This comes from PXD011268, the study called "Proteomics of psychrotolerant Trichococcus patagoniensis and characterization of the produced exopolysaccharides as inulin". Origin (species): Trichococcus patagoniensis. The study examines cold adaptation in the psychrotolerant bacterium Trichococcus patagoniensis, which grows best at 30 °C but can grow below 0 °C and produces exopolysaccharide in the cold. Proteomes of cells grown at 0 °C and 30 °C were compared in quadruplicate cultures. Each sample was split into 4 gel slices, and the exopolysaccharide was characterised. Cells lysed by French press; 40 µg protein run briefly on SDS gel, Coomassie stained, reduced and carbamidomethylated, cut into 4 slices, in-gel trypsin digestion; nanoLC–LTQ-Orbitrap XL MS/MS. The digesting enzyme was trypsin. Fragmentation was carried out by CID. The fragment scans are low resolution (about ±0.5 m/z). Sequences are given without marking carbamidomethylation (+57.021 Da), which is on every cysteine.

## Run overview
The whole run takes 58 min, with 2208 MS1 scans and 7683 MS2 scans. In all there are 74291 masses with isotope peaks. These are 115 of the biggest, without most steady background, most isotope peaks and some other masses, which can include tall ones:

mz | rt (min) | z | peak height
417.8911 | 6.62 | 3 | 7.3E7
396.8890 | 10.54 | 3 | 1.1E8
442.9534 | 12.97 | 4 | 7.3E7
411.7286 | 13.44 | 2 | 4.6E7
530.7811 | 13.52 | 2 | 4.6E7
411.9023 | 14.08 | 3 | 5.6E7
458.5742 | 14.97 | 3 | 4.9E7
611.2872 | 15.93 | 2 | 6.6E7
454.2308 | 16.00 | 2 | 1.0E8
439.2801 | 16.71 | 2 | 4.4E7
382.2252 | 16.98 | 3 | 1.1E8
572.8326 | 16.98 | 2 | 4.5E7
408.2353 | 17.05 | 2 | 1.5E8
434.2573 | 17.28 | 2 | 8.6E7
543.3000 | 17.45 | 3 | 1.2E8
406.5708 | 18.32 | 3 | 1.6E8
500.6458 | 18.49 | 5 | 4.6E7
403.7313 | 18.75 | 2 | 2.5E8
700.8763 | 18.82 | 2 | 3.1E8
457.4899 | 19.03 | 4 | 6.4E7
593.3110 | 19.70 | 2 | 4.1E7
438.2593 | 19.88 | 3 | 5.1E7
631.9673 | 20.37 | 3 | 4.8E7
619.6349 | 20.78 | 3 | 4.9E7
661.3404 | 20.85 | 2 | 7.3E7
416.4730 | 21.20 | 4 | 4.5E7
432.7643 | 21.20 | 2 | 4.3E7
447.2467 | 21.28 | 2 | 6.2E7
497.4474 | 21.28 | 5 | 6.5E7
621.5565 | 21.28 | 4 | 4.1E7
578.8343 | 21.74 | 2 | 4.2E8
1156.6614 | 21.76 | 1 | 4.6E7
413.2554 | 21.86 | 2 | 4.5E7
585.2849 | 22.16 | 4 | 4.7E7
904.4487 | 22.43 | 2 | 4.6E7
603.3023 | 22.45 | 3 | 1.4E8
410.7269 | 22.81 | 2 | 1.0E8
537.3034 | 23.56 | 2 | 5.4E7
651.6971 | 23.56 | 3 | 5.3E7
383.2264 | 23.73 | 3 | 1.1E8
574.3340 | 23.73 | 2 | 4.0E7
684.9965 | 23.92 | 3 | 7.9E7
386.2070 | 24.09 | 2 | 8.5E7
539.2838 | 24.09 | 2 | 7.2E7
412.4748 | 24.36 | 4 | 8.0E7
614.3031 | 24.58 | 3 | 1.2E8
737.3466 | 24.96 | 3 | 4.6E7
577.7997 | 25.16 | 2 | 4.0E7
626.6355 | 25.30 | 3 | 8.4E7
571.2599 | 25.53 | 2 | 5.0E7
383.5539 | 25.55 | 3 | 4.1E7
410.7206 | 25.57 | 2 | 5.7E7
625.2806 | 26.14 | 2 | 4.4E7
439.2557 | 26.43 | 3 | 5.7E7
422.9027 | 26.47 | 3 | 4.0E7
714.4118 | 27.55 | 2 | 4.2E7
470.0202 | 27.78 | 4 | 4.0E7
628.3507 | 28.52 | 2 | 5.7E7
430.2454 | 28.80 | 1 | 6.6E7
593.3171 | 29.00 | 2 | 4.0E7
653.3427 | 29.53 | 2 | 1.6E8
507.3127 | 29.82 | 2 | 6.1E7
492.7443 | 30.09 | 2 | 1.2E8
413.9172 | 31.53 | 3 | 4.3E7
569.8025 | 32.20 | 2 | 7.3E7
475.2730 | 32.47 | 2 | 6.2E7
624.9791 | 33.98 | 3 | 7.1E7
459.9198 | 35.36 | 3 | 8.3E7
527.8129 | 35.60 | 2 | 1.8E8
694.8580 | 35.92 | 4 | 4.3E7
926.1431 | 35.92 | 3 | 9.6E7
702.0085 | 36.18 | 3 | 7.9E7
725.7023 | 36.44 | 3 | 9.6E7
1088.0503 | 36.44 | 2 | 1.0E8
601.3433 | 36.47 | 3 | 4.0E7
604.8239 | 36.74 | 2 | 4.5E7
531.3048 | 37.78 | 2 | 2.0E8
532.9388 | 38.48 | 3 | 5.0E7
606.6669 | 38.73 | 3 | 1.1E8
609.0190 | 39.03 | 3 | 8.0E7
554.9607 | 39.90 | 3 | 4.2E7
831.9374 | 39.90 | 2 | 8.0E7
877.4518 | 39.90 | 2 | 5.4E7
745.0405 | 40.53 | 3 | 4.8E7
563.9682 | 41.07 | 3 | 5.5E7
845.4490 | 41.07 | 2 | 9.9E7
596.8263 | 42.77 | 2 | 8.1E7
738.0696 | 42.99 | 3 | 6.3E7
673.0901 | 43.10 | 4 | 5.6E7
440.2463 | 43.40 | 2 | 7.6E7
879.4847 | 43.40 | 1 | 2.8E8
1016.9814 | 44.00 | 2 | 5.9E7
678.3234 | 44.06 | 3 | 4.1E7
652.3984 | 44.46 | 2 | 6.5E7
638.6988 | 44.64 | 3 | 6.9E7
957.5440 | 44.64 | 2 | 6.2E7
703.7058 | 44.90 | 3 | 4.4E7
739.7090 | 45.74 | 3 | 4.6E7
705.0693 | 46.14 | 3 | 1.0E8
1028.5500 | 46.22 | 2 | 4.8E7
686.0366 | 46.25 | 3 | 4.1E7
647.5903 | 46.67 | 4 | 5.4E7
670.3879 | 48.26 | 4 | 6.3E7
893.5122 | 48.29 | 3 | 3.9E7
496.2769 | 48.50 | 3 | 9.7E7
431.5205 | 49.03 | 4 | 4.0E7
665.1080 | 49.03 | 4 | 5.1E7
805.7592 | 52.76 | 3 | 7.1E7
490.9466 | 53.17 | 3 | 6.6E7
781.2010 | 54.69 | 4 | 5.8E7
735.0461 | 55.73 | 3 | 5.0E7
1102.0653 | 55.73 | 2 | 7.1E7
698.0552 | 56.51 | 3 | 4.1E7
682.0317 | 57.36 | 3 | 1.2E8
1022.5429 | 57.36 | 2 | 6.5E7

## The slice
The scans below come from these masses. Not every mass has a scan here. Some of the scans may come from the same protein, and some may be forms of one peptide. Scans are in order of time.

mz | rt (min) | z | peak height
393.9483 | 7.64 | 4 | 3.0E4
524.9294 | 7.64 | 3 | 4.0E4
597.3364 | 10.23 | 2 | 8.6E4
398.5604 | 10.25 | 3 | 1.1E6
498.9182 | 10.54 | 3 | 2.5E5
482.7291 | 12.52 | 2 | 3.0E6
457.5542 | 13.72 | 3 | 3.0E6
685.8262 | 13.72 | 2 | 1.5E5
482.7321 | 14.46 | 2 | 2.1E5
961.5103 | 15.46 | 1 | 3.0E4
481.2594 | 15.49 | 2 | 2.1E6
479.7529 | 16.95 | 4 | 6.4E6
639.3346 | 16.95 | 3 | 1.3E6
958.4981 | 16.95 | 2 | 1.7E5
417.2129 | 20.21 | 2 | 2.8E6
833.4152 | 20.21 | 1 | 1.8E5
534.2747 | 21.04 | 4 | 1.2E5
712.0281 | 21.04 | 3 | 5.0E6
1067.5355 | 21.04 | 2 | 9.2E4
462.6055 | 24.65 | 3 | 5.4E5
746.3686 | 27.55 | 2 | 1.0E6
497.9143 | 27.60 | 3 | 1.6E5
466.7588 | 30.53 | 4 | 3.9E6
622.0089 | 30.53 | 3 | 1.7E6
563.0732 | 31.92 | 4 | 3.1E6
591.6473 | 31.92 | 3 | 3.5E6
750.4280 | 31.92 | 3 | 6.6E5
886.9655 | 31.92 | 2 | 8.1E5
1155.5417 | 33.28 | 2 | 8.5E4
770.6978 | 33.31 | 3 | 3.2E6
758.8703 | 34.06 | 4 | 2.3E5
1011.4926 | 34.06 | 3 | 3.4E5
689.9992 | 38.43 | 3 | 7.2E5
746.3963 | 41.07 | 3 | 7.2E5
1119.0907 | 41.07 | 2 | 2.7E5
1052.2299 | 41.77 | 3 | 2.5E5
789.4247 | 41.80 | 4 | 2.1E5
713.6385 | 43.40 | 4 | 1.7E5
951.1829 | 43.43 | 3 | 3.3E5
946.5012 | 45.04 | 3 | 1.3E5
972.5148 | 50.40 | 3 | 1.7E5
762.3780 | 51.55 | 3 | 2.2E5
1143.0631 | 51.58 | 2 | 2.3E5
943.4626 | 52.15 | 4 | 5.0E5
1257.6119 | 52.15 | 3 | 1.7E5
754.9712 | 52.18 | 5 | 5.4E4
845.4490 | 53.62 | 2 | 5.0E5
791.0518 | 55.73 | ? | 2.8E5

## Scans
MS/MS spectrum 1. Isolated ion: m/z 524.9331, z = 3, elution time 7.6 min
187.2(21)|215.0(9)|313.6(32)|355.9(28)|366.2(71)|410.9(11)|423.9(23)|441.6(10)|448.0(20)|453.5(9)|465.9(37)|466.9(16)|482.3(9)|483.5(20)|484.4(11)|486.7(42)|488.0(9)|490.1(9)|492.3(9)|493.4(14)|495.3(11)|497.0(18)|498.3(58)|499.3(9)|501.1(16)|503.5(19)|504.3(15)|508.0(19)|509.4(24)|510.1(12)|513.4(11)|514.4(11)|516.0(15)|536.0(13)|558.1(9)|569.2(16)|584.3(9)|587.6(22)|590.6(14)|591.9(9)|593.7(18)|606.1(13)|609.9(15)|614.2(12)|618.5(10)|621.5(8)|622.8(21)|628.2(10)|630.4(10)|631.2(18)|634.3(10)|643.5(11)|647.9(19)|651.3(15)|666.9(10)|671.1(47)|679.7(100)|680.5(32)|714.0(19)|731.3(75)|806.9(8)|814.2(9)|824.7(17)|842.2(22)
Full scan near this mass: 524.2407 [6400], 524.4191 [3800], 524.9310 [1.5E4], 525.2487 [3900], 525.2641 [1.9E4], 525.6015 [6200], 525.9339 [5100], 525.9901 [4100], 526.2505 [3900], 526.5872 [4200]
Ions assigned: 215.0 [b2] | 366.2 [y6²⁺] | 465.9 [y8²⁺] | 486.7 [y13³⁺] | 510.1 [b5-H2O] | 622.8 [y11²⁺] | 634.3 [y5] | 679.7 [y12²⁺] | 731.3 [y6] | 842.2 [b8]
Candidates, best first:
  DVNAKDAQPM(+15.99)DKPK (0.99)
Source protein: Uncharacterized protein YutD (C8U37_112110, A0A2T5IJ31)

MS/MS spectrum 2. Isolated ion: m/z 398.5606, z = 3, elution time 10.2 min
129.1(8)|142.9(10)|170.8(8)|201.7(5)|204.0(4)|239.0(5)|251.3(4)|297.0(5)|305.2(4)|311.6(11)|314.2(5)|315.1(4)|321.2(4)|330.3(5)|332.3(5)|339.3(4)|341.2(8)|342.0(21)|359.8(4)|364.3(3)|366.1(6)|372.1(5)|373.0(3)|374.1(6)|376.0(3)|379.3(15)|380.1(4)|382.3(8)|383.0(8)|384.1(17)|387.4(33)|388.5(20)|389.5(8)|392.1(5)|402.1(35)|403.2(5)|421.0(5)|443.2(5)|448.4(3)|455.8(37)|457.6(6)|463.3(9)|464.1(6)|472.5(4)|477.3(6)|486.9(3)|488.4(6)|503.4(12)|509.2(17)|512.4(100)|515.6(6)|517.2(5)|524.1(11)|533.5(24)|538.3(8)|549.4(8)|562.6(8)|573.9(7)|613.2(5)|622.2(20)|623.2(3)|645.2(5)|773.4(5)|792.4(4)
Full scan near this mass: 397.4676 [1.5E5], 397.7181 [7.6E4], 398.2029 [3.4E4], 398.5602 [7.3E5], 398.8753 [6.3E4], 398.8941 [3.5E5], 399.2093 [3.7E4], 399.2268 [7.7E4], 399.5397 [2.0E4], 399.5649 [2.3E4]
Ions assigned: 142.9 [a2 or b3²⁺] | 170.8 [b2] | 204.0 [y2] | 305.2 [y3] | 342.0 [y9³⁺] | 384.1 [y4-H2O] | 387.4 [y7²⁺] | 402.1 [y4] | 421.0 [b4] | 455.8 [y8²⁺] | 503.4 [y9-H2O²⁺] | 512.4 [y9²⁺] | 517.2 [y5] | 524.1 [b10²⁺] | 645.2 [y6] | 773.4 [y7] | 792.4 [b7]
Candidates, best first:
  GLLHKQDPTGK (0.99)
Source protein: Phospho-2-dehydro-3-deoxyheptonate aldolase (C8U37_11281, A0A2T5IJ43)

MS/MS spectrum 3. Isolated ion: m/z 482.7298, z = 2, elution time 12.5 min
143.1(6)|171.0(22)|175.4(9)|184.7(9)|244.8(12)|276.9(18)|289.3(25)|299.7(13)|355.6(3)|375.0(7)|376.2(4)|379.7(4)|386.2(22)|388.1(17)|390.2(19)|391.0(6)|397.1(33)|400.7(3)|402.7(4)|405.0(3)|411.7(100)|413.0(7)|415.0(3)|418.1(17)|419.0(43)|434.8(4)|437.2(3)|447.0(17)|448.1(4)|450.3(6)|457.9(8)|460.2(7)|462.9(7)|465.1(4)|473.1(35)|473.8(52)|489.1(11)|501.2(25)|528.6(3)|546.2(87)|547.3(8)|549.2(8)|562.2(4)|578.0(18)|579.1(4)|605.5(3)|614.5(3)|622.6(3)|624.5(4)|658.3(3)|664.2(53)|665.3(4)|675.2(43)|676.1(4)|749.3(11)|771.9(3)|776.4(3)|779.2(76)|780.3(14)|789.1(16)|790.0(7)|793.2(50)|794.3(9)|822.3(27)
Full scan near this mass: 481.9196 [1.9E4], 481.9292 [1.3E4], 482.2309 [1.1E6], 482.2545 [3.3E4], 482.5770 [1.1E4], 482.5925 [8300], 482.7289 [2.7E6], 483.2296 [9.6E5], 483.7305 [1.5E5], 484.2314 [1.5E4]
Ions assigned: 143.1 [b2] | 411.7 [y7²⁺] | 418.1 [y3] | 419.0 [b4] | 473.8 [precursor-H2O²⁺] | 489.1 [y4] | 546.2 [y5] | 675.2 [y6] | 822.3 [y7]
Candidates, best first:
  AAFEGAENR (0.99)
Source protein: Zinc transport system substrate-binding protein (C8U37_1051, A0A2T5IMP8)

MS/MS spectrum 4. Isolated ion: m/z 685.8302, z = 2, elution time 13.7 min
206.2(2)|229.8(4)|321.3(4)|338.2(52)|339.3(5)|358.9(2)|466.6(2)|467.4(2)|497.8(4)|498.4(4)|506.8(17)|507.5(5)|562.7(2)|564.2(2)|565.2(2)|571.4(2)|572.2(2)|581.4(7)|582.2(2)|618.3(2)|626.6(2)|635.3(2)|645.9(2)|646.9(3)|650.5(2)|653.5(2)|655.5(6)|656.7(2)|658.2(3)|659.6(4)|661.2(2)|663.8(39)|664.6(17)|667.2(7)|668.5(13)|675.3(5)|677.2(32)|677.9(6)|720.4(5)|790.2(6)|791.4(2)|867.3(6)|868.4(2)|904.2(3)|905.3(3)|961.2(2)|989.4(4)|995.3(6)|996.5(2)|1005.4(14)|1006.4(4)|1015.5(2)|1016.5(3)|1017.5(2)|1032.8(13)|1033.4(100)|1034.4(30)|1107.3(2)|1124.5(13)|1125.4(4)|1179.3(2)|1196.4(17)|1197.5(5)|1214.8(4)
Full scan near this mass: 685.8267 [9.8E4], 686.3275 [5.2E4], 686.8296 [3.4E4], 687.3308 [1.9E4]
Ions assigned: 321.3 [y2-NH3] | 338.2 [y2] | 467.4 [y3] | 506.8 [y7²⁺] | 564.2 [y4-NH3] | 581.4 [y4] | 677.2 [precursor-H2O²⁺] | 720.4 [y5-NH3] | 790.2 [b6] | 867.3 [y6-NH3] | 868.4 [y6-NH3+i] | 1005.4 [a8] | 1015.5 [b8-H2O] | 1016.5 [b8-NH3] | 1017.5 [b8-NH3+i] | 1033.4 [b8] | 1034.4 [b8+i] | 1124.5 [y8-NH3] | 1125.4 [y8-NH3+i] | 1196.4 [b9] | 1197.5 [b9+i]
Candidates, best first:
  TQEQFRNEYR (0.99)
Source protein: Chromosomal replication initiator protein DnaA (dnaA, A0A2T5IIL0)

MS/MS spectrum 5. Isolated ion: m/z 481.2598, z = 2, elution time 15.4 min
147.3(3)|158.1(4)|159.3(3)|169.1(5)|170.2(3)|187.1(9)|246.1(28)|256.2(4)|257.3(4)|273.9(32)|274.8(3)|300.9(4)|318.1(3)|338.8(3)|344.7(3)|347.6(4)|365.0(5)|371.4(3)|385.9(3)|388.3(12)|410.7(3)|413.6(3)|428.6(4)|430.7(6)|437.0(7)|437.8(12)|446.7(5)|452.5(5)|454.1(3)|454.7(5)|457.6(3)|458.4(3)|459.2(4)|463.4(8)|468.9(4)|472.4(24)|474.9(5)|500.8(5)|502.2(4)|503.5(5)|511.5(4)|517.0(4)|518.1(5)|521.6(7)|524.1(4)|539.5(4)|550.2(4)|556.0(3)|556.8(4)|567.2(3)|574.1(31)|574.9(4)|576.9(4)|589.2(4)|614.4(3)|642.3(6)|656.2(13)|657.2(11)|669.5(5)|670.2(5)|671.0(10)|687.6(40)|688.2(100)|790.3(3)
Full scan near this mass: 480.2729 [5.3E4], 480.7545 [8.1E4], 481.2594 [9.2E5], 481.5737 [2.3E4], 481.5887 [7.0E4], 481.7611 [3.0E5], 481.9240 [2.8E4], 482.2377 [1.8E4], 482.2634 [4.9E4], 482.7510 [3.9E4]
Ions assigned: 246.1 [a2] | 256.2 [b2-H2O] | 273.9 [b2] | 388.3 [y3] | 437.8 [y7²⁺] | 459.2 [b4] | 472.4 [precursor-H2O²⁺] | 574.1 [b5 or y5] | 688.2 [y6]
Candidates, best first:
  SWNADIKK (0.99)
Source protein: Phospho-2-dehydro-3-deoxyheptonate aldolase (C8U37_11281, A0A2T5IJ43)

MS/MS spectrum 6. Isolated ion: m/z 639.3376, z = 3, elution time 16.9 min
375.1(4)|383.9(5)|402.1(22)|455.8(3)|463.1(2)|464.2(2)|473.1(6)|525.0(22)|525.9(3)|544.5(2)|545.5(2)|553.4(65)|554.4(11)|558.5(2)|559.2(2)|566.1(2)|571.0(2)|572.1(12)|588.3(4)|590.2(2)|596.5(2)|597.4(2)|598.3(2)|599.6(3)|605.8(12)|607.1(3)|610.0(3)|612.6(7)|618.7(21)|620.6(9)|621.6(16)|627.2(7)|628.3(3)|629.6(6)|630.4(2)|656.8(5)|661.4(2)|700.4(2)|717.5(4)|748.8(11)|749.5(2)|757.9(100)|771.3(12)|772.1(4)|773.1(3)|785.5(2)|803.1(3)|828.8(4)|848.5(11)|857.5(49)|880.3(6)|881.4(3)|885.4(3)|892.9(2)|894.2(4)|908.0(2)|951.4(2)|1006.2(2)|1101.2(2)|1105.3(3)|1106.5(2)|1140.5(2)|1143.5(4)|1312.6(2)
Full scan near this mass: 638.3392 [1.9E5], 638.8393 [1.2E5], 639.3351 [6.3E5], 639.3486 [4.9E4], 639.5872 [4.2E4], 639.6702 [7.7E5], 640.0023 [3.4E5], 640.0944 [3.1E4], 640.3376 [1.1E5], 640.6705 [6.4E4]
Relative to scan 2, this peptide measures about 722.33 Da heavier. Shared peaks include scan 2's y4 and y8²⁺. Moved by the same mass, divided by the ion's charge: that scan's b4 to 1143.5 (b11 here), b10²⁺ to 885.4 (b17²⁺ here).
Ions assigned: 375.1 [b4] | 402.1 [y4] | 455.8 [y8²⁺] | 553.4 [y15³⁺] | 605.8 [y17³⁺] | 700.4 [b13²⁺] | 748.8 [b14-H2O²⁺] | 757.9 [b14²⁺] | 771.3 [y14²⁺] | 828.8 [y15²⁺] | 885.4 [b17²⁺] | 1143.5 [b11]
Candidates, best first:
  TTGDGYKGLLHKQDPTGK (0.99)
Source protein: Phospho-2-dehydro-3-deoxyheptonate aldolase (C8U37_11281, A0A2T5IJ43)

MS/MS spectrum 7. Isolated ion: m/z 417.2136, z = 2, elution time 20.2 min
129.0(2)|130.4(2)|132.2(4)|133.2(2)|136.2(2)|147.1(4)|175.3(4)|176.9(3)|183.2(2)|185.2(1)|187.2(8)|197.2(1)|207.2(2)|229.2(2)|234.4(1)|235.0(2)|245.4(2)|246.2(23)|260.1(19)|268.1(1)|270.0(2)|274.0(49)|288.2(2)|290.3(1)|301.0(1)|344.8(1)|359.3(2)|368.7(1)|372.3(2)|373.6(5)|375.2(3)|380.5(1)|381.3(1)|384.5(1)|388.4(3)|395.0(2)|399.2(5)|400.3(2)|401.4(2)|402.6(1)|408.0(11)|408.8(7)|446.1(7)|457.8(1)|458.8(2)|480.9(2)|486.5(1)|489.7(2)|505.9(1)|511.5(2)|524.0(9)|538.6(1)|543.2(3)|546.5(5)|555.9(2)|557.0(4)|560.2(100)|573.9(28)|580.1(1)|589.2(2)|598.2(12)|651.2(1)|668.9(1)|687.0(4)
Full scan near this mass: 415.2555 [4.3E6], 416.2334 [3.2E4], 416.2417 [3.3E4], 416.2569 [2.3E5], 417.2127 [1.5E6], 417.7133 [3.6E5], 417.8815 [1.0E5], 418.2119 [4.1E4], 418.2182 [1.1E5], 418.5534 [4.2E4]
Relative to scan 5, this peptide measures about 128.09 Da lighter. Recurring here: that scan's b2. Moved by the same mass, divided by the ion's charge: scan 5's y3 to 260.1 (y2 here), y6 to 560.2 (y5 here), y7²⁺ to 373.6 (y6²⁺ here).
Ions assigned: 129.0 [y1-H2O] | 147.1 [y1] | 246.2 [a2] | 260.1 [y2] | 274.0 [b2] | 373.6 [y6²⁺] | 375.2 [y3] | 408.0 [precursor-H2O²⁺] | 446.1 [y4] | 543.2 [y5-NH3] | 557.0 [b5-NH3] | 560.2 [y5] | 573.9 [b5] | 687.0 [b6]
Candidates, best first:
  SWNADIK (0.99)
Source protein: Phospho-2-dehydro-3-deoxyheptonate aldolase (C8U37_11281, A0A2T5IJ43)

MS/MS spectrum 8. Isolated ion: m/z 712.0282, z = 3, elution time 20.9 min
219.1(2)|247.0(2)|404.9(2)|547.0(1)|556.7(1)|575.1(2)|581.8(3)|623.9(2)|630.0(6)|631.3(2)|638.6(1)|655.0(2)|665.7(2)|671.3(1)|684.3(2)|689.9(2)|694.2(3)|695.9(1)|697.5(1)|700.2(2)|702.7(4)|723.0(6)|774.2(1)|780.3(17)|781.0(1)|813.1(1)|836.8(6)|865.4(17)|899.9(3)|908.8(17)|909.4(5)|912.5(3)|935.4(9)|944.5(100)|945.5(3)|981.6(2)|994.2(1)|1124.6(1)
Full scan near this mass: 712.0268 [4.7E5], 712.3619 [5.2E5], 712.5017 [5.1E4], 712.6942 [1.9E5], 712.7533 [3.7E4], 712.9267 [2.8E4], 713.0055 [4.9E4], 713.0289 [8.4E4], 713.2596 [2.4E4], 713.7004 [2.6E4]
Ions assigned: 247.0 [b2] | 575.1 [b6] | 581.8 [y11²⁺] | 630.0 [y19³⁺] | 723.0 [y14²⁺] | 780.3 [y15²⁺] | 836.8 [y16²⁺] | 865.4 [y17²⁺] | 899.9 [y18-H2O²⁺] | 908.8 [y18²⁺] | 935.4 [y19-H2O²⁺] | 944.5 [y19²⁺]
Candidates, best first:
  FVASGIDNPAGM(+15.99)KNPTSGNLK (0.90)
Source protein: Phospho-2-dehydro-3-deoxyheptonate aldolase (C8U37_11281, A0A2T5IJ43)

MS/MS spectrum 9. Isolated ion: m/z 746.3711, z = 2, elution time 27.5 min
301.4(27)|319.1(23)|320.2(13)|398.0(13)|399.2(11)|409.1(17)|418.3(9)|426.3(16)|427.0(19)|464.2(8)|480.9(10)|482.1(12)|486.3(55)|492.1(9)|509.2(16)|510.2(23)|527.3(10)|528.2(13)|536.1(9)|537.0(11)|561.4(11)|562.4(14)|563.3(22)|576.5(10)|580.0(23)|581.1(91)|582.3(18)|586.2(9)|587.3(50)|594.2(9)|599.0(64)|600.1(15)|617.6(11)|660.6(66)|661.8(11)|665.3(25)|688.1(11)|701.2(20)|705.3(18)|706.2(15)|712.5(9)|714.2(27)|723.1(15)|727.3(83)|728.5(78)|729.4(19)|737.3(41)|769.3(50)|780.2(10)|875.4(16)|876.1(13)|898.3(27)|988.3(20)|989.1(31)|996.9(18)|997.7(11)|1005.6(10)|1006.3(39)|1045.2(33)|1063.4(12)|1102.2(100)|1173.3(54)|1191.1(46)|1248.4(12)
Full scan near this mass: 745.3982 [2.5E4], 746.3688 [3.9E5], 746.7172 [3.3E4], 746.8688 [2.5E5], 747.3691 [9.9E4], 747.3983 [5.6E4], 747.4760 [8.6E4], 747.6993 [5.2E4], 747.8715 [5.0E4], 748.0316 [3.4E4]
Ions assigned: 319.1 [b3] | 486.3 [y5] | 581.1 [y6-H2O] | 582.3 [y6-H2O+i] | 587.3 [y12²⁺] | 594.2 [b6] | 599.0 [y6] | 600.1 [y6+i] | 660.6 [y13²⁺] | 723.1 [b7] | 737.3 [precursor-H2O²⁺] | 769.3 [y8] | 780.2 [b8] | 898.3 [y9] | 988.3 [b10-H2O] | 1006.3 [b10] | 1045.2 [y10] | 1063.4 [b11] | 1102.2 [y11] | 1173.3 [y12] | 1191.1 [b12] | 1248.4 [b13]
Candidates, best first:
  GNFAGM(+15.99)EGLLGQGPK (0.99)
Source protein: Signal recognition particle protein (ffh, A0A2T5IAF9)

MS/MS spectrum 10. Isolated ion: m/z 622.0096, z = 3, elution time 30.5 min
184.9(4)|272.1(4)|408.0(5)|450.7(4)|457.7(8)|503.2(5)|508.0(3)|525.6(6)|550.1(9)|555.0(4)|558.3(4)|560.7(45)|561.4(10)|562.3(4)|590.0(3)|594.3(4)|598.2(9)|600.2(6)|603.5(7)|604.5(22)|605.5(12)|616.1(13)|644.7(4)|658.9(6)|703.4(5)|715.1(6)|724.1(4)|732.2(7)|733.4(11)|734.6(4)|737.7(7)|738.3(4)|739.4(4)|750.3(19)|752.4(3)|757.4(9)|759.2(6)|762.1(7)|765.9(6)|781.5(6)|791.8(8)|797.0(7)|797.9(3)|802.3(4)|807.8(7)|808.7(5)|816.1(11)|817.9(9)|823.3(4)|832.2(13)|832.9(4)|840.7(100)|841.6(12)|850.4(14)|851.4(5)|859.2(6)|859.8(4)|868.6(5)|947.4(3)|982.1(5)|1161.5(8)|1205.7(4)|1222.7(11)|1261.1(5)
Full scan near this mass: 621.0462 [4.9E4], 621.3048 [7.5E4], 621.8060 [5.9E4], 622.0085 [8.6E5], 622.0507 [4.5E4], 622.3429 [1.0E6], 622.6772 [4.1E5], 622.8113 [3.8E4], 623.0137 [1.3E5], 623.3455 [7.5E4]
Ions assigned: 272.1 [b3] | 560.7 [y14³⁺] | 604.5 [y5] | 616.1 [precursor-H2O³⁺] | 703.4 [y6] | 739.4 [b7-NH3] | 750.3 [b13-H2O²⁺] | 797.0 [y13²⁺] | 816.1 [b14²⁺] | 840.7 [y14²⁺] | 850.4 [b15-H2O²⁺] | 1161.5 [b10] | 1222.7 [y10]
Candidates, best first:
  ALSEKINFEEVKELSK (0.99)
Source protein: Phospho-2-dehydro-3-deoxyheptonate aldolase (C8U37_11281, A0A2T5IJ43)

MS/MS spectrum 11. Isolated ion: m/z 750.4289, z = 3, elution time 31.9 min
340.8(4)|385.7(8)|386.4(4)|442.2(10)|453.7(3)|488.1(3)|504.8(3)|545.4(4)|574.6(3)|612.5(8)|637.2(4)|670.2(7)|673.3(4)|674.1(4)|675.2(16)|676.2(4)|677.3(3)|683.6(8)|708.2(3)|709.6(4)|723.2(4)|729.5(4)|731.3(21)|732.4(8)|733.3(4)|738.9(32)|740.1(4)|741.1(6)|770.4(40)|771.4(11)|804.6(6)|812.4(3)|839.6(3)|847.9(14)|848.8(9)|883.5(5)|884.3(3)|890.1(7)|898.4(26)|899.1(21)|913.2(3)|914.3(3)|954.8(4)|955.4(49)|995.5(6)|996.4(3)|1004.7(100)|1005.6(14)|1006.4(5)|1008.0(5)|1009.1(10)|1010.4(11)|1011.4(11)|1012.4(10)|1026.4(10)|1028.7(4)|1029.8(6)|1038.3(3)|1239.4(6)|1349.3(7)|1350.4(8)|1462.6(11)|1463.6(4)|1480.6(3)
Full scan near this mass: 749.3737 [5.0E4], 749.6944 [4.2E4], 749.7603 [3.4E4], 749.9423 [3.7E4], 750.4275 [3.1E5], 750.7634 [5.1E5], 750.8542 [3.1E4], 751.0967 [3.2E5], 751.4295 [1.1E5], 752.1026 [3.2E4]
Ions assigned: 385.7 [y6²⁺] | 442.2 [y7²⁺] | 545.4 [y4] | 673.3 [y5] | 675.2 [b12-H2O²⁺ or b12-NH3²⁺] | 731.3 [b13-H2O²⁺] | 770.4 [y6] | 771.4 [y6+i] | 804.6 [y13²⁺] | 847.9 [y14²⁺] | 883.5 [y7] | 898.4 [y15²⁺] | 913.2 [b8] | 955.4 [y16²⁺] | 1004.7 [y17²⁺] | 1026.4 [b9] | 1462.6 [b13-NH3] | 1463.6 [b13-NH3+i]
Candidates, best first:
  QIVLTSDRLPNEIPKLQER (0.99)
Source protein: Chromosomal replication initiator protein DnaA (dnaA, A0A2T5IIL0)

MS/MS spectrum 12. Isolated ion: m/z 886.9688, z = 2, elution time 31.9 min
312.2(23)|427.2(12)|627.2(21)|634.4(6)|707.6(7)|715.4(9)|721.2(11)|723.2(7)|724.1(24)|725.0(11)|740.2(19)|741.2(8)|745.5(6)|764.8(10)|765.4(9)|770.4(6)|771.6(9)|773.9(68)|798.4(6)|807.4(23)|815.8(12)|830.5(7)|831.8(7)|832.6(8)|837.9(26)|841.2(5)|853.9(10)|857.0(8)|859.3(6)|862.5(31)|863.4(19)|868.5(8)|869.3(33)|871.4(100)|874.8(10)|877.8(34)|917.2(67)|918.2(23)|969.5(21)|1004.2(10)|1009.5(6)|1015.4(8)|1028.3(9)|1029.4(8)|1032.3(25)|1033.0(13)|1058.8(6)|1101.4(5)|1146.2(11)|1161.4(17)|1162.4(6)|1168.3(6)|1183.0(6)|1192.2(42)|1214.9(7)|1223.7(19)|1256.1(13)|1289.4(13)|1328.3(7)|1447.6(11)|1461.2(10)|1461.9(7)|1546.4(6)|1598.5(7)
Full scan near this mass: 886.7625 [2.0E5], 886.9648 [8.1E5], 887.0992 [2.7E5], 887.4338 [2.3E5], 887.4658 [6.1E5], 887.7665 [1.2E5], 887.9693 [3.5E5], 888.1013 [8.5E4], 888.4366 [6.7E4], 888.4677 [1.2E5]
Ions assigned: 312.2 [y2] | 427.2 [y3] | 627.2 [y5] | 715.4 [y12-H2O²⁺] | 724.1 [y12²⁺ or b7-NH3] | 740.2 [y6] | 764.8 [y13-H2O²⁺] | 773.9 [y13²⁺] | 830.5 [y14²⁺] | 869.3 [y7] | 877.8 [precursor-H2O²⁺] | 1015.4 [b9-H2O or y8-NH3] | 1032.3 [y8] | 1161.4 [y9] | 1162.4 [y9+i] | 1289.4 [y10] | 1447.6 [y12] | 1598.5 [b14]
Candidates, best first:
  LLVGTQEYELSIDHR (0.99)
Source protein: Uncharacterized protein YutD (C8U37_112110, A0A2T5IJ31)

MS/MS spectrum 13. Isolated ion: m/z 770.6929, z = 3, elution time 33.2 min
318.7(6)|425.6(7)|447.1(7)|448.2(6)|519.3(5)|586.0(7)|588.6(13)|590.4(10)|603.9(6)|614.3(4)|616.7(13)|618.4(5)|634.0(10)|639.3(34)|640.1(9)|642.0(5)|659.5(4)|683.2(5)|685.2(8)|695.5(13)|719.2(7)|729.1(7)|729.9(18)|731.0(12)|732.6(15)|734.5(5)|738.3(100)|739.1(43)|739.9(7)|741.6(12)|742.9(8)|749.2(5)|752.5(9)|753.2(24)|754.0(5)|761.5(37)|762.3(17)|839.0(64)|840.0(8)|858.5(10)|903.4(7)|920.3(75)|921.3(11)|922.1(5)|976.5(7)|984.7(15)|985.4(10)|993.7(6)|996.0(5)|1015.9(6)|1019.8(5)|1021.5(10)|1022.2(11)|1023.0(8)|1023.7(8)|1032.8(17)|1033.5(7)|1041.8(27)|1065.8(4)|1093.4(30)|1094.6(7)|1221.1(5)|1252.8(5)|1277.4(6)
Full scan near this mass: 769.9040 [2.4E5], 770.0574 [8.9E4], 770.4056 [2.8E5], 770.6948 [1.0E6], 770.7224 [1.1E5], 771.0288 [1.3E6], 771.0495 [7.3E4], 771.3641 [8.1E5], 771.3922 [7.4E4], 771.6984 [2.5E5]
Ions assigned: 639.3 [y10²⁺] | 695.5 [b13-H2O²⁺ or y17³⁺] | 753.2 [y12²⁺] | 839.0 [y14²⁺] | 920.3 [b9 or y15²⁺] | 984.7 [y16²⁺] | 1041.8 [y17²⁺]
Candidates, best first:
  GGLNEYGDNIPNYHYEDLVK (0.90)
Source protein: Phospho-2-dehydro-3-deoxyheptonate aldolase (C8U37_11281, A0A2T5IJ43)

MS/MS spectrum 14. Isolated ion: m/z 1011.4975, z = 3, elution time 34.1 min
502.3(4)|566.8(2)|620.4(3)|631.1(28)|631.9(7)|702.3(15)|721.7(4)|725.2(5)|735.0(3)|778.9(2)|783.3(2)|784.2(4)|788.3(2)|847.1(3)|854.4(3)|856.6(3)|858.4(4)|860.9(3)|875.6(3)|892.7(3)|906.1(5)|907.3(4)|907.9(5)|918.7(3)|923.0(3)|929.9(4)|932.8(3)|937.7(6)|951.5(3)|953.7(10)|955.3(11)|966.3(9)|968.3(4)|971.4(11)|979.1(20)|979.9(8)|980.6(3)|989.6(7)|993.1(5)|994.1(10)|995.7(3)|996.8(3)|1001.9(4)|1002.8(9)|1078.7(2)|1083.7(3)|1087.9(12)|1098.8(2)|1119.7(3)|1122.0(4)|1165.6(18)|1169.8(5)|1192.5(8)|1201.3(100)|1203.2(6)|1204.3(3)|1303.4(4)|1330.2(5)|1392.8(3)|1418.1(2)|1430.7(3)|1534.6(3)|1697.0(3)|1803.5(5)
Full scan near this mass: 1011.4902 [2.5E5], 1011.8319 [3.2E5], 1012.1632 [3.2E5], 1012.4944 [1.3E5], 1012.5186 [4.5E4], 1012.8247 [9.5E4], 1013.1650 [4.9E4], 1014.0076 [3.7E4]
Ions assigned: 631.1 [y5] | 631.9 [y5+i] | 702.3 [y6] | 783.3 [y7-H2O] | 784.2 [y7-NH3] | 858.4 [y8] | 966.3 [b18-NH3²⁺ or b18-H2O²⁺] | 971.4 [y9] | 1165.6 [b22²⁺] | 1201.3 [b23²⁺]
Candidates, best first:
  DVLVTPDTKTDEQGNDYGLIGVAPPM(+15.99)DR (0.90)
Source protein: Zinc metalloprotease (C8U37_1099, A0A2T5IK96)

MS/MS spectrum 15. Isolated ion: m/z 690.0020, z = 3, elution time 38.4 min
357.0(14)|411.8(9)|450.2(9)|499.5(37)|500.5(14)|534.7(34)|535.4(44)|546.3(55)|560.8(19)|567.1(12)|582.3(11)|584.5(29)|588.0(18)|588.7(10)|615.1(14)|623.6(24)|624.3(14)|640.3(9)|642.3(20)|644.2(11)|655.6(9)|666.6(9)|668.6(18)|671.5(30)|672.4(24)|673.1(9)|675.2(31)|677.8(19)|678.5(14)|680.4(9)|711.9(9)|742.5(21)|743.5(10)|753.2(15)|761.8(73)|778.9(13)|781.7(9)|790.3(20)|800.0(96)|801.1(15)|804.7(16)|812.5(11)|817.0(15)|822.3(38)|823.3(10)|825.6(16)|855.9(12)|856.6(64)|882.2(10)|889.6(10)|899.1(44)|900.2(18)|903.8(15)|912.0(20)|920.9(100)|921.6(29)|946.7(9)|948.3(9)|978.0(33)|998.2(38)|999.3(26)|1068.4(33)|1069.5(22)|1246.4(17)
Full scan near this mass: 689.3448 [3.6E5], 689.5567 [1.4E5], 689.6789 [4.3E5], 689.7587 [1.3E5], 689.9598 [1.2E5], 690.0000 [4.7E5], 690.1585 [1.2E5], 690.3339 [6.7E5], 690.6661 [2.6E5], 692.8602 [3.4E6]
Against scan 3, this peptide measures about 1103.54 Da heavier. Shared peaks include that scan's y5, y6, y7 and y7²⁺. Moved by the same mass: that scan's b2 to 1246.4 (b11 here).
Ions assigned: 357.0 [b3] | 411.8 [y7²⁺] | 546.3 [y5] | 560.8 [y10²⁺] | 567.1 [b5-H2O] | 588.7 [b10²⁺] | 623.6 [b11²⁺] | 642.3 [y11²⁺] | 675.2 [y6] | 677.8 [y12²⁺] | 742.5 [y13²⁺] | 761.8 [b13²⁺] | 790.3 [b14²⁺] | 800.0 [y14²⁺] | 817.0 [b15-H2O²⁺] | 822.3 [y7] | 823.3 [y7+i] | 856.6 [y15²⁺] | 920.9 [y16²⁺] | 948.3 [b8] | 978.0 [y17²⁺] | 1246.4 [b11]
Candidates, best first:
  LNELDEAYRAAFEGAENR (0.99)
Source protein: Zinc transport system substrate-binding protein (C8U37_1051, A0A2T5IMP8)

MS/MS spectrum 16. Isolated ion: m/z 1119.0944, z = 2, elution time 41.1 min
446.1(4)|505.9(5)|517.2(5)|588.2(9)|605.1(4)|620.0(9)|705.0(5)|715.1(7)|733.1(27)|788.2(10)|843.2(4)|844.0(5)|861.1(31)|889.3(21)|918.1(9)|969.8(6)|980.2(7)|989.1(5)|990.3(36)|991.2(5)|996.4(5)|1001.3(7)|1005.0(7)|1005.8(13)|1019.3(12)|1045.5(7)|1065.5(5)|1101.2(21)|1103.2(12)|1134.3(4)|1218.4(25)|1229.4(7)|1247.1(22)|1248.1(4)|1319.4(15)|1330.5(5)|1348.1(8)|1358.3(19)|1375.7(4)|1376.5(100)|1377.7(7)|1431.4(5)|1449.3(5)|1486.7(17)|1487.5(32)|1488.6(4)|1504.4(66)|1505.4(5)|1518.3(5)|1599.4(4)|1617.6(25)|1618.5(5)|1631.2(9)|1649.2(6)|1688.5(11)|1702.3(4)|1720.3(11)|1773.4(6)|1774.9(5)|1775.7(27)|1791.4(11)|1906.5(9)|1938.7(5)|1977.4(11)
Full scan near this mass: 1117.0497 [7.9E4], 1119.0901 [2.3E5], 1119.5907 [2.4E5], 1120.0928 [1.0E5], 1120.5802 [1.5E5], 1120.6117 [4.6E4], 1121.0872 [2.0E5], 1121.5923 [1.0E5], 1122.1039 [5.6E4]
Ions assigned: 446.1 [y4] | 517.2 [y5] | 588.2 [y6] | 620.0 [b6] | 705.0 [a7] | 715.1 [b7-H2O] | 733.1 [b7] | 788.2 [y8] | 843.2 [b8-H2O] | 844.0 [b8-NH3] | 861.1 [b8] | 889.3 [y9] | 918.1 [b9] | 969.8 [y19²⁺] | 990.3 [y10] | 996.4 [y20-H2O²⁺] | 1001.3 [b10-H2O] | 1005.8 [y20²⁺] | 1019.3 [b10] | 1103.2 [y11] | 1134.3 [b11] | 1218.4 [y12] | 1229.4 [b12-H2O] | 1247.1 [b12] | 1248.1 [b12+i] | 1319.4 [y13] | 1330.5 [b13-H2O] | 1376.5 [y14] | 1377.7 [y14+i] | 1431.4 [b14-H2O] | 1449.3 [b14] | 1487.5 [y15-NH3] | 1488.6 [y15-NH3+i] | 1504.4 [y15] | 1505.4 [y15+i] | 1518.3 [b15-H2O] | 1617.6 [y16] | 1618.5 [y16+i] | 1688.5 [y17] | 1775.7 [y18] | 1791.4 [b18] | 1906.5 [b19] | 1938.7 [y19]
Candidates, best first:
  VQAYSAIQGTDITTSLAADALK (0.99)
Source protein: Chromosomal replication initiator protein DnaA (dnaA, A0A2T5IIL0)

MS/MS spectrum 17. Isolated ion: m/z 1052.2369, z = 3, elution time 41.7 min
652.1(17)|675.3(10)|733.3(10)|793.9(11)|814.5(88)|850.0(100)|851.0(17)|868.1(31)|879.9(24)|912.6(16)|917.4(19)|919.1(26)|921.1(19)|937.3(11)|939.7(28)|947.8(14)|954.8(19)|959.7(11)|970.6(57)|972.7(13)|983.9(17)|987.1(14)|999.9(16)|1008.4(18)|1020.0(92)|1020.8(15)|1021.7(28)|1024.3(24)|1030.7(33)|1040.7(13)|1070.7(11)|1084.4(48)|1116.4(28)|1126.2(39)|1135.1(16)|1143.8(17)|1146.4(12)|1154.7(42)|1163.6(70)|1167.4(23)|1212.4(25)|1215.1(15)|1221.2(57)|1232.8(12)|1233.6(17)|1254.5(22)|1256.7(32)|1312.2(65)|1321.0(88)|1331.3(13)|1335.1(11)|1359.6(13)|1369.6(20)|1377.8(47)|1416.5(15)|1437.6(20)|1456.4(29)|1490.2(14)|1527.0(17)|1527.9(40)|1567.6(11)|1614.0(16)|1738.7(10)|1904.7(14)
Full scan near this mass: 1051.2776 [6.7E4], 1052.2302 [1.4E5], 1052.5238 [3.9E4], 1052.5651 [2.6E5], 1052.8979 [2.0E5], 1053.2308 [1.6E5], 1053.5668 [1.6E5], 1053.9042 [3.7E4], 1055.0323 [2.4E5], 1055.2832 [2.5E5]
Ions assigned: 652.1 [y11²⁺] | 814.5 [y14²⁺] | 850.0 [y15²⁺] | 912.6 [y8] | 970.6 [y17²⁺] | 1020.0 [y18²⁺] | 1040.7 [b20²⁺] | 1084.4 [y19²⁺] | 1116.4 [b11] | 1126.2 [y20-H2O²⁺] | 1135.1 [y20²⁺] | 1163.6 [y21²⁺] | 1221.2 [y22²⁺] | 1256.7 [y23²⁺] | 1312.2 [y24-H2O²⁺] | 1321.0 [y24²⁺] | 1377.8 [y25²⁺] | 1527.9 [b15]
Candidates, best first:
  DATIIEADGTEVQIAPIDVQYQSAPLLKR (0.90)
Source protein: Zinc metalloprotease (C8U37_1099, A0A2T5IK96)

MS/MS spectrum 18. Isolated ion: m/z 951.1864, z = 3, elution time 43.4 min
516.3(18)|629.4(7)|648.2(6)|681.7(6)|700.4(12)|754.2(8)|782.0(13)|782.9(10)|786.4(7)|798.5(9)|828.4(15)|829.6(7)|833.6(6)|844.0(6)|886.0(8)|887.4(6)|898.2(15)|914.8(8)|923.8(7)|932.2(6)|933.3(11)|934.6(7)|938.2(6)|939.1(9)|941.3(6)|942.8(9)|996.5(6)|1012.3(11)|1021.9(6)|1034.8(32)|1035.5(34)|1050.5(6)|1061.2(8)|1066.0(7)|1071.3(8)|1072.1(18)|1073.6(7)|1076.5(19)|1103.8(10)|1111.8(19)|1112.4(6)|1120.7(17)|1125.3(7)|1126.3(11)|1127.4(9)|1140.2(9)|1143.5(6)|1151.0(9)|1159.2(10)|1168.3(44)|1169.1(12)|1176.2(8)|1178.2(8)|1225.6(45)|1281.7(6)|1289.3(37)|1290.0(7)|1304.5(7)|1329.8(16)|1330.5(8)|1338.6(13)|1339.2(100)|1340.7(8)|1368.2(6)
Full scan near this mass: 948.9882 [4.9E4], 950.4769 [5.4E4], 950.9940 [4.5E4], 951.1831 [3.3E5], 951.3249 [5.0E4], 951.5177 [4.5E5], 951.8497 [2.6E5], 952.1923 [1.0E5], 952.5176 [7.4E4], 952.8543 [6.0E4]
Ions assigned: 516.3 [y4] | 629.4 [y5] | 700.4 [y6] | 786.4 [y14²⁺] | 798.5 [b14²⁺] | 828.4 [y7] | 829.6 [y7+i] | 914.8 [y16²⁺] | 941.3 [y8] | 1076.5 [b19²⁺] | 1111.8 [y20-H2O²⁺ or b20²⁺] | 1120.7 [y20²⁺] | 1168.3 [b21²⁺] | 1225.6 [b22²⁺] | 1289.3 [b23²⁺] | 1339.2 [b24²⁺]
Candidates, best first:
  LQTLRIDALQQVESAEDLQALNQVR (0.99)
Source protein: Phenylalanine--tRNA ligase alpha subunit (pheS, A0A2T5IKL1)

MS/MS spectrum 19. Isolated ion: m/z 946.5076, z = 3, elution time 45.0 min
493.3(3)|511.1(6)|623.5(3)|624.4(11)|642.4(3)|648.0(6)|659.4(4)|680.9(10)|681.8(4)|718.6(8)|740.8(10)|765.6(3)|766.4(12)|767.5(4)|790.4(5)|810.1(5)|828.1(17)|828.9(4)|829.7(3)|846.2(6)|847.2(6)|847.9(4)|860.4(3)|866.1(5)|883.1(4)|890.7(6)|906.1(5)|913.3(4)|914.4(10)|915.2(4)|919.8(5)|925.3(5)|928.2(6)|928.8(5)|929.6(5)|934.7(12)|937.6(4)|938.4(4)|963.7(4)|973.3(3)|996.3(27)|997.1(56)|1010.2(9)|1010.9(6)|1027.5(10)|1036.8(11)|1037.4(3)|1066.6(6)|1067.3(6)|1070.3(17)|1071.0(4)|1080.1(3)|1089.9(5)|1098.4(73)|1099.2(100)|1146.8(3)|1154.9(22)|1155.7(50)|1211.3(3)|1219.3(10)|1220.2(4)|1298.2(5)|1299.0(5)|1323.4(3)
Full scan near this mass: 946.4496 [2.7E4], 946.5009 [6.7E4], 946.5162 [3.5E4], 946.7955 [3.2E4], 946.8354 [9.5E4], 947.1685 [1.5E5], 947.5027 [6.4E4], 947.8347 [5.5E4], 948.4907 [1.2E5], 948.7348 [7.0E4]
Ions assigned: 511.1 [b5-H2O] | 740.8 [y13²⁺] | 766.4 [y8] | 767.5 [y8+i] | 790.4 [y14²⁺] | 846.2 [b8] | 913.3 [y9] | 914.4 [b16²⁺] | 925.3 [b9-H2O] | 996.3 [y18²⁺] | 1010.2 [y10] | 1027.5 [b18-H2O²⁺] | 1036.8 [b18²⁺] | 1070.3 [y19²⁺] | 1098.4 [y20²⁺] | 1154.9 [y21²⁺] | 1219.3 [y22²⁺] | 1298.2 [y24²⁺]
Candidates, best first:
  ELGTQLGM(+15.99)PDSIVWRQPFPGPGLGIR (0.99)
Source protein: GMP synthase [glutamine-hydrolyzing] (guaA, A0A2T5IMV0)

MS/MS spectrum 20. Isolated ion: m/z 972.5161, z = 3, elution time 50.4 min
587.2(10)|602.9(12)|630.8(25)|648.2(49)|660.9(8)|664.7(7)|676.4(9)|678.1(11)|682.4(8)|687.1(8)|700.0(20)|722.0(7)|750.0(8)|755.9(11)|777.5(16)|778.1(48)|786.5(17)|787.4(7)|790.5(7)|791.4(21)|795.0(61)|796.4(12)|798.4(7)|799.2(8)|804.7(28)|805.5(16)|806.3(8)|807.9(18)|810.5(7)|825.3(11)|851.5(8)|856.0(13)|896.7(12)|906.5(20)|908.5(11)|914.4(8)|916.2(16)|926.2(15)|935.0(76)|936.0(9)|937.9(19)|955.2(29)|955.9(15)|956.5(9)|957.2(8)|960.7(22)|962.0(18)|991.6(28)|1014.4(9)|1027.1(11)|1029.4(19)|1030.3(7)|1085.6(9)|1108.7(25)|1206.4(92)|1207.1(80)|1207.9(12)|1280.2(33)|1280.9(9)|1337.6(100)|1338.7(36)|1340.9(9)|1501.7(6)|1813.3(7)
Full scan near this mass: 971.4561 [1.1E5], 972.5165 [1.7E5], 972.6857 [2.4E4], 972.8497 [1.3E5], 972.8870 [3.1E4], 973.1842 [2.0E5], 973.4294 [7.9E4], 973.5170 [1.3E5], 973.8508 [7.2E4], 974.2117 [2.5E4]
Ions assigned: 682.4 [b6-H2O] | 755.9 [y14²⁺] | 791.4 [y15²⁺] | 856.0 [y16²⁺] | 906.5 [y17²⁺ or a8] | 916.2 [b17²⁺] | 926.2 [y18-H2O²⁺] | 935.0 [y18²⁺] | 991.6 [y19²⁺] | 1027.1 [y20²⁺] | 1029.4 [b9-H2O] | 1030.3 [b9-H2O+i] | 1085.6 [y10] | 1108.7 [y21²⁺] | 1206.4 [y23²⁺] | 1280.2 [y24²⁺] | 1337.6 [y25²⁺] | 1340.9 [b25-H2O²⁺] | 1501.7 [b14-H2O]
Candidates, best first:
  QLDFPVYALGTEANPVDIAKQAVEQAK (0.90)
Source protein: Signal recognition particle protein (ffh, A0A2T5IAF9)

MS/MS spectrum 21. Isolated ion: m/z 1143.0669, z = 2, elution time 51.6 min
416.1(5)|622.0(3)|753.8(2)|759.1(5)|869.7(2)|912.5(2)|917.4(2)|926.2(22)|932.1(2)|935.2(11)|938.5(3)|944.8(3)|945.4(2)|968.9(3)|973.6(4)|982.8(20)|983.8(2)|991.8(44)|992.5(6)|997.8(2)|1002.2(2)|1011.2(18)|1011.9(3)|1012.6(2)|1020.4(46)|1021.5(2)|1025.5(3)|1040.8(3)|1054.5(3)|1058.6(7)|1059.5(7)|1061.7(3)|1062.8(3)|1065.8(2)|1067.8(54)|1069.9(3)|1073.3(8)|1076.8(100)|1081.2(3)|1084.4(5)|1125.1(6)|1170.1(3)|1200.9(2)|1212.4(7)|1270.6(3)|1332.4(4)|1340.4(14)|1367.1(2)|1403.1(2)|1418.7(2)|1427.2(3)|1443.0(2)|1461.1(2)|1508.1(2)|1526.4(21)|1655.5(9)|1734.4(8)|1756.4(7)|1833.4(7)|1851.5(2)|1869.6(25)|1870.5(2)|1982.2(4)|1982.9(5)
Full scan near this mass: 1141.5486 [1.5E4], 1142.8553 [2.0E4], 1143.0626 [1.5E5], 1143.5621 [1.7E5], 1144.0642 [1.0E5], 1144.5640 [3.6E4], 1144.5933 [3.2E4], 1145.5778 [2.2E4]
Ions assigned: 416.1 [y4] | 622.0 [b6] | 759.1 [y7] | 926.2 [b17-H2O²⁺] | 935.2 [b9-H2O] | 945.4 [y9] | 982.8 [b18-H2O²⁺] | 991.8 [b18²⁺] | 1011.2 [b19-H2O²⁺] | 1020.4 [b19²⁺] | 1067.8 [b20-H2O²⁺] | 1073.3 [y10] | 1076.8 [b20²⁺] | 1084.4 [b10] | 1212.4 [b11] | 1332.4 [y12] | 1340.4 [b12] | 1427.2 [b13] | 1526.4 [b14] | 1655.5 [b15] | 1734.4 [y16] | 1756.4 [b16] | 1869.6 [b17] | 1870.5 [b17+i] | 1982.9 [b18]
Candidates, best first:
  HNTVVASDEMQQSVETILGLN (0.99)
Source protein: Threonine synthase (C8U37_11926, A0A2T5IDU3)

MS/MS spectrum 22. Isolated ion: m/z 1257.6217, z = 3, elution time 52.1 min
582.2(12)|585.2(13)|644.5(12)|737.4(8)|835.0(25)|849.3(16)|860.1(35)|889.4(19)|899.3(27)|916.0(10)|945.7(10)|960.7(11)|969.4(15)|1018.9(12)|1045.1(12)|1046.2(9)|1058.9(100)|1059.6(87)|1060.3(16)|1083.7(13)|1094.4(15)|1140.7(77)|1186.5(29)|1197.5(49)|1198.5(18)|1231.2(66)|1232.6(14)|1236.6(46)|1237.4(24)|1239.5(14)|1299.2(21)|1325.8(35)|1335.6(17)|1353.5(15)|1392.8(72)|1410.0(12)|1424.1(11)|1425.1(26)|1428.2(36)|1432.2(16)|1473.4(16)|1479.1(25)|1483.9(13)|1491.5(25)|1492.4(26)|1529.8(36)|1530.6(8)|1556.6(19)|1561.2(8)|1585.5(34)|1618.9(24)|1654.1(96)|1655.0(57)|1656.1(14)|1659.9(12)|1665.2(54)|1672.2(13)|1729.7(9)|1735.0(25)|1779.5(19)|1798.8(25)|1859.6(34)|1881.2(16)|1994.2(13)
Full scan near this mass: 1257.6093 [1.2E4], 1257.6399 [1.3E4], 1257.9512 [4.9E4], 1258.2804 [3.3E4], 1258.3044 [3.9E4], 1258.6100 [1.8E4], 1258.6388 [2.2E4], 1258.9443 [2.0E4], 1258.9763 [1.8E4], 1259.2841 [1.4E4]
Ions assigned: 860.1 [y8] | 945.7 [y17²⁺] | 969.4 [b10-H2O] | 1058.9 [y19²⁺] | 1140.7 [y20²⁺] | 1197.5 [y21²⁺] | 1231.2 [b12] | 1392.8 [y24²⁺] | 1428.2 [y25²⁺] | 1473.4 [b14-H2O] | 1479.1 [y26²⁺] | 1491.5 [b14] | 1492.4 [b14+i] | 1585.5 [y28²⁺] | 1665.2 [y30²⁺] | 1729.7 [y31²⁺] | 1735.0 [b31²⁺] | 1779.5 [y32²⁺] | 1798.8 [b33²⁺]
Candidates, best first:
  VITETGLTTADEM(+15.99)LYPENLDFVDDLVSYHAVGAR (0.99)
Source protein: Phospho-2-dehydro-3-deoxyheptonate aldolase (C8U37_11281, A0A2T5IJ43)

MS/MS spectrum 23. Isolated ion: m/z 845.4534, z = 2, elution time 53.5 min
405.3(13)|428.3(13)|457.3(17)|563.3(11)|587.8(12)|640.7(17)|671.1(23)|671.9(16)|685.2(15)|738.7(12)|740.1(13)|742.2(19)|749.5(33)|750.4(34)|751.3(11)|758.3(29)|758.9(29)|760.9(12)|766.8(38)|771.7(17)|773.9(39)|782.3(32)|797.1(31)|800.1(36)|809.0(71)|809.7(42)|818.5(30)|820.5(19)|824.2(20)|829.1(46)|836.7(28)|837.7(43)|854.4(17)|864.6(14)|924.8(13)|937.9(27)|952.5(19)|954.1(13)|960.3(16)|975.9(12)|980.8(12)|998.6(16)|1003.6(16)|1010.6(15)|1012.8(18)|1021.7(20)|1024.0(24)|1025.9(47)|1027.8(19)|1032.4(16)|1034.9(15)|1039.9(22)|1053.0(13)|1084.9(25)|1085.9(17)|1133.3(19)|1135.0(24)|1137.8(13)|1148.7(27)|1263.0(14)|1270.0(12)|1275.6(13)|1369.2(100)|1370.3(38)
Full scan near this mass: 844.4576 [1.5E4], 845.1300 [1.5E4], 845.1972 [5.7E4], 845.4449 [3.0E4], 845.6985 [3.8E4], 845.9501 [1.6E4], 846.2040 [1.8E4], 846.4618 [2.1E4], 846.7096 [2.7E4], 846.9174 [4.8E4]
Ions assigned: nothing assigned
Candidates, best first: none found

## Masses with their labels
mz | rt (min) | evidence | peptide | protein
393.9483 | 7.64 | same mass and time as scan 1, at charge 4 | DVNAKDAQPM(+15.99)DKPK | Uncharacterized protein YutD (A0A2T5IJ31)
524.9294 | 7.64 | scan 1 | DVNAKDAQPM(+15.99)DKPK | Uncharacterized protein YutD (A0A2T5IJ31)
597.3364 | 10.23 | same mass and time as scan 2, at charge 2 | GLLHKQDPTGK | Phospho-2-dehydro-3-deoxyheptonate aldolase (A0A2T5IJ43)
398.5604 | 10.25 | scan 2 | GLLHKQDPTGK | Phospho-2-dehydro-3-deoxyheptonate aldolase (A0A2T5IJ43)
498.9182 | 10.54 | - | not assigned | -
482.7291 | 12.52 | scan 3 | AAFEGAENR | Zinc transport system substrate-binding protein (A0A2T5IMP8)
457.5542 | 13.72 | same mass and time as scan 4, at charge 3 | TQEQFRNEYR | dnaA
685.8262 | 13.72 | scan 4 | TQEQFRNEYR | dnaA
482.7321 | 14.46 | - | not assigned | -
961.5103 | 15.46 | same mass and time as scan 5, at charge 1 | SWNADIKK | Phospho-2-dehydro-3-deoxyheptonate aldolase (A0A2T5IJ43)
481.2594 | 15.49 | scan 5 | SWNADIKK | Phospho-2-dehydro-3-deoxyheptonate aldolase (A0A2T5IJ43)
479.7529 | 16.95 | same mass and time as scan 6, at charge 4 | TTGDGYKGLLHKQDPTGK | Phospho-2-dehydro-3-deoxyheptonate aldolase (A0A2T5IJ43)
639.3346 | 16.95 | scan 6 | TTGDGYKGLLHKQDPTGK | Phospho-2-dehydro-3-deoxyheptonate aldolase (A0A2T5IJ43)
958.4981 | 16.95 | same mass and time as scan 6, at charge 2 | TTGDGYKGLLHKQDPTGK | Phospho-2-dehydro-3-deoxyheptonate aldolase (A0A2T5IJ43)
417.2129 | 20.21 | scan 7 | SWNADIK | Phospho-2-dehydro-3-deoxyheptonate aldolase (A0A2T5IJ43)
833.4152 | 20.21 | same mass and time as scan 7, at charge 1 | SWNADIK | Phospho-2-dehydro-3-deoxyheptonate aldolase (A0A2T5IJ43)
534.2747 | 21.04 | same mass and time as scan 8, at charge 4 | FVASGIDNPAGM(+15.99)KNPTSGNLK | Phospho-2-dehydro-3-deoxyheptonate aldolase (A0A2T5IJ43)
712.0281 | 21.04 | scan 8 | FVASGIDNPAGM(+15.99)KNPTSGNLK | Phospho-2-dehydro-3-deoxyheptonate aldolase (A0A2T5IJ43)
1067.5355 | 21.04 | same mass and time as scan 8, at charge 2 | FVASGIDNPAGM(+15.99)KNPTSGNLK | Phospho-2-dehydro-3-deoxyheptonate aldolase (A0A2T5IJ43)
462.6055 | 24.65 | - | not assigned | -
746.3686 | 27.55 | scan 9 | GNFAGM(+15.99)EGLLGQGPK | ffh
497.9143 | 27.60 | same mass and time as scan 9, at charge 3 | GNFAGM(+15.99)EGLLGQGPK | ffh
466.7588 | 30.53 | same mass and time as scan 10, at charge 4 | ALSEKINFEEVKELSK | Phospho-2-dehydro-3-deoxyheptonate aldolase (A0A2T5IJ43)
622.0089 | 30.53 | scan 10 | ALSEKINFEEVKELSK | Phospho-2-dehydro-3-deoxyheptonate aldolase (A0A2T5IJ43)
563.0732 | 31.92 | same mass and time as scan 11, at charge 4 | QIVLTSDRLPNEIPKLQER | dnaA
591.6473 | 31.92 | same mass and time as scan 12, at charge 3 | LLVGTQEYELSIDHR | Uncharacterized protein YutD (A0A2T5IJ31)
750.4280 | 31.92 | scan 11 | QIVLTSDRLPNEIPKLQER | dnaA
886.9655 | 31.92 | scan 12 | LLVGTQEYELSIDHR | Uncharacterized protein YutD (A0A2T5IJ31)
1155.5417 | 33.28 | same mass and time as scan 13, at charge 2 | GGLNEYGDNIPNYHYEDLVK | Phospho-2-dehydro-3-deoxyheptonate aldolase (A0A2T5IJ43)
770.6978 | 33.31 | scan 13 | GGLNEYGDNIPNYHYEDLVK | Phospho-2-dehydro-3-deoxyheptonate aldolase (A0A2T5IJ43)
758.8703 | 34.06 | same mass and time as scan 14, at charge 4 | DVLVTPDTKTDEQGNDYGLIGVAPPM(+15.99)DR | Zinc metalloprotease (A0A2T5IK96)
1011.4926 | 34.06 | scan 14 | DVLVTPDTKTDEQGNDYGLIGVAPPM(+15.99)DR | Zinc metalloprotease (A0A2T5IK96)
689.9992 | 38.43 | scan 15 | LNELDEAYRAAFEGAENR | Zinc transport system substrate-binding protein (A0A2T5IMP8)
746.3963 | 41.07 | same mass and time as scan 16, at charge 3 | VQAYSAIQGTDITTSLAADALK | dnaA
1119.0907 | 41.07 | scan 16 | VQAYSAIQGTDITTSLAADALK | dnaA
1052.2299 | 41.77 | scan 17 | DATIIEADGTEVQIAPIDVQYQSAPLLKR | Zinc metalloprotease (A0A2T5IK96)
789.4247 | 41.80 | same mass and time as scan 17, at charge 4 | DATIIEADGTEVQIAPIDVQYQSAPLLKR | Zinc metalloprotease (A0A2T5IK96)
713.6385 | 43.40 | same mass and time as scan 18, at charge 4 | LQTLRIDALQQVESAEDLQALNQVR | pheS
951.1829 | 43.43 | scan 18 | LQTLRIDALQQVESAEDLQALNQVR | pheS
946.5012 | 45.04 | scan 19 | ELGTQLGM(+15.99)PDSIVWRQPFPGPGLGIR | guaA
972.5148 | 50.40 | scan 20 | QLDFPVYALGTEANPVDIAKQAVEQAK | ffh
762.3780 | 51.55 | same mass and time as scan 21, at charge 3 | HNTVVASDEMQQSVETILGLN | Threonine synthase (A0A2T5IDU3)
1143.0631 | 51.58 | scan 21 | HNTVVASDEMQQSVETILGLN | Threonine synthase (A0A2T5IDU3)
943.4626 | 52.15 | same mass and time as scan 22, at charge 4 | VITETGLTTADEM(+15.99)LYPENLDFVDDLVSYHAVGAR | Phospho-2-dehydro-3-deoxyheptonate aldolase (A0A2T5IJ43)
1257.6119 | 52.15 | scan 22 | VITETGLTTADEM(+15.99)LYPENLDFVDDLVSYHAVGAR | Phospho-2-dehydro-3-deoxyheptonate aldolase (A0A2T5IJ43)
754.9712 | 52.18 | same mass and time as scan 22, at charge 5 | VITETGLTTADEM(+15.99)LYPENLDFVDDLVSYHAVGAR | Phospho-2-dehydro-3-deoxyheptonate aldolase (A0A2T5IJ43)
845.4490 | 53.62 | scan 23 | not assigned | -
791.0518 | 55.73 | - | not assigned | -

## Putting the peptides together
- Scans 1 and 12: 2 peptides of Uncharacterized protein YutD (C8U37_112110, A0A2T5IJ31). These scans cover residues 48-62 and 207-220 of its 241 residues.
- Scans 2, 5, 6, 7, 8, 10, 13 and 22: 8 peptides of Phospho-2-dehydro-3-deoxyheptonate aldolase (C8U37_11281, A0A2T5IJ43). These scans cover residues 5-20, 93-110, 127-160, 169-189, 225-244 and 287-294 of its 342 residues.
- Scans 3 and 15: 2 peptides of Zinc transport system substrate-binding protein (C8U37_1051, A0A2T5IMP8). These scans cover residues 195-212 of its 322 residues.
- Scans 4, 11 and 16: 3 peptides of Chromosomal replication initiator protein DnaA (dnaA, A0A2T5IIL0). These scans cover residues 193-202, 238-256 and 318-339 of its 443 residues.
- Scans 9 and 20: 2 peptides of Signal recognition particle protein (ffh, A0A2T5IAF9). These scans cover residues 155-181 and 433-447 of its 470 residues.
- Scans 14 and 17: 2 peptides of Zinc metalloprotease (C8U37_1099, A0A2T5IK96). These scans cover residues 141-169 and 264-291 of its 424 residues.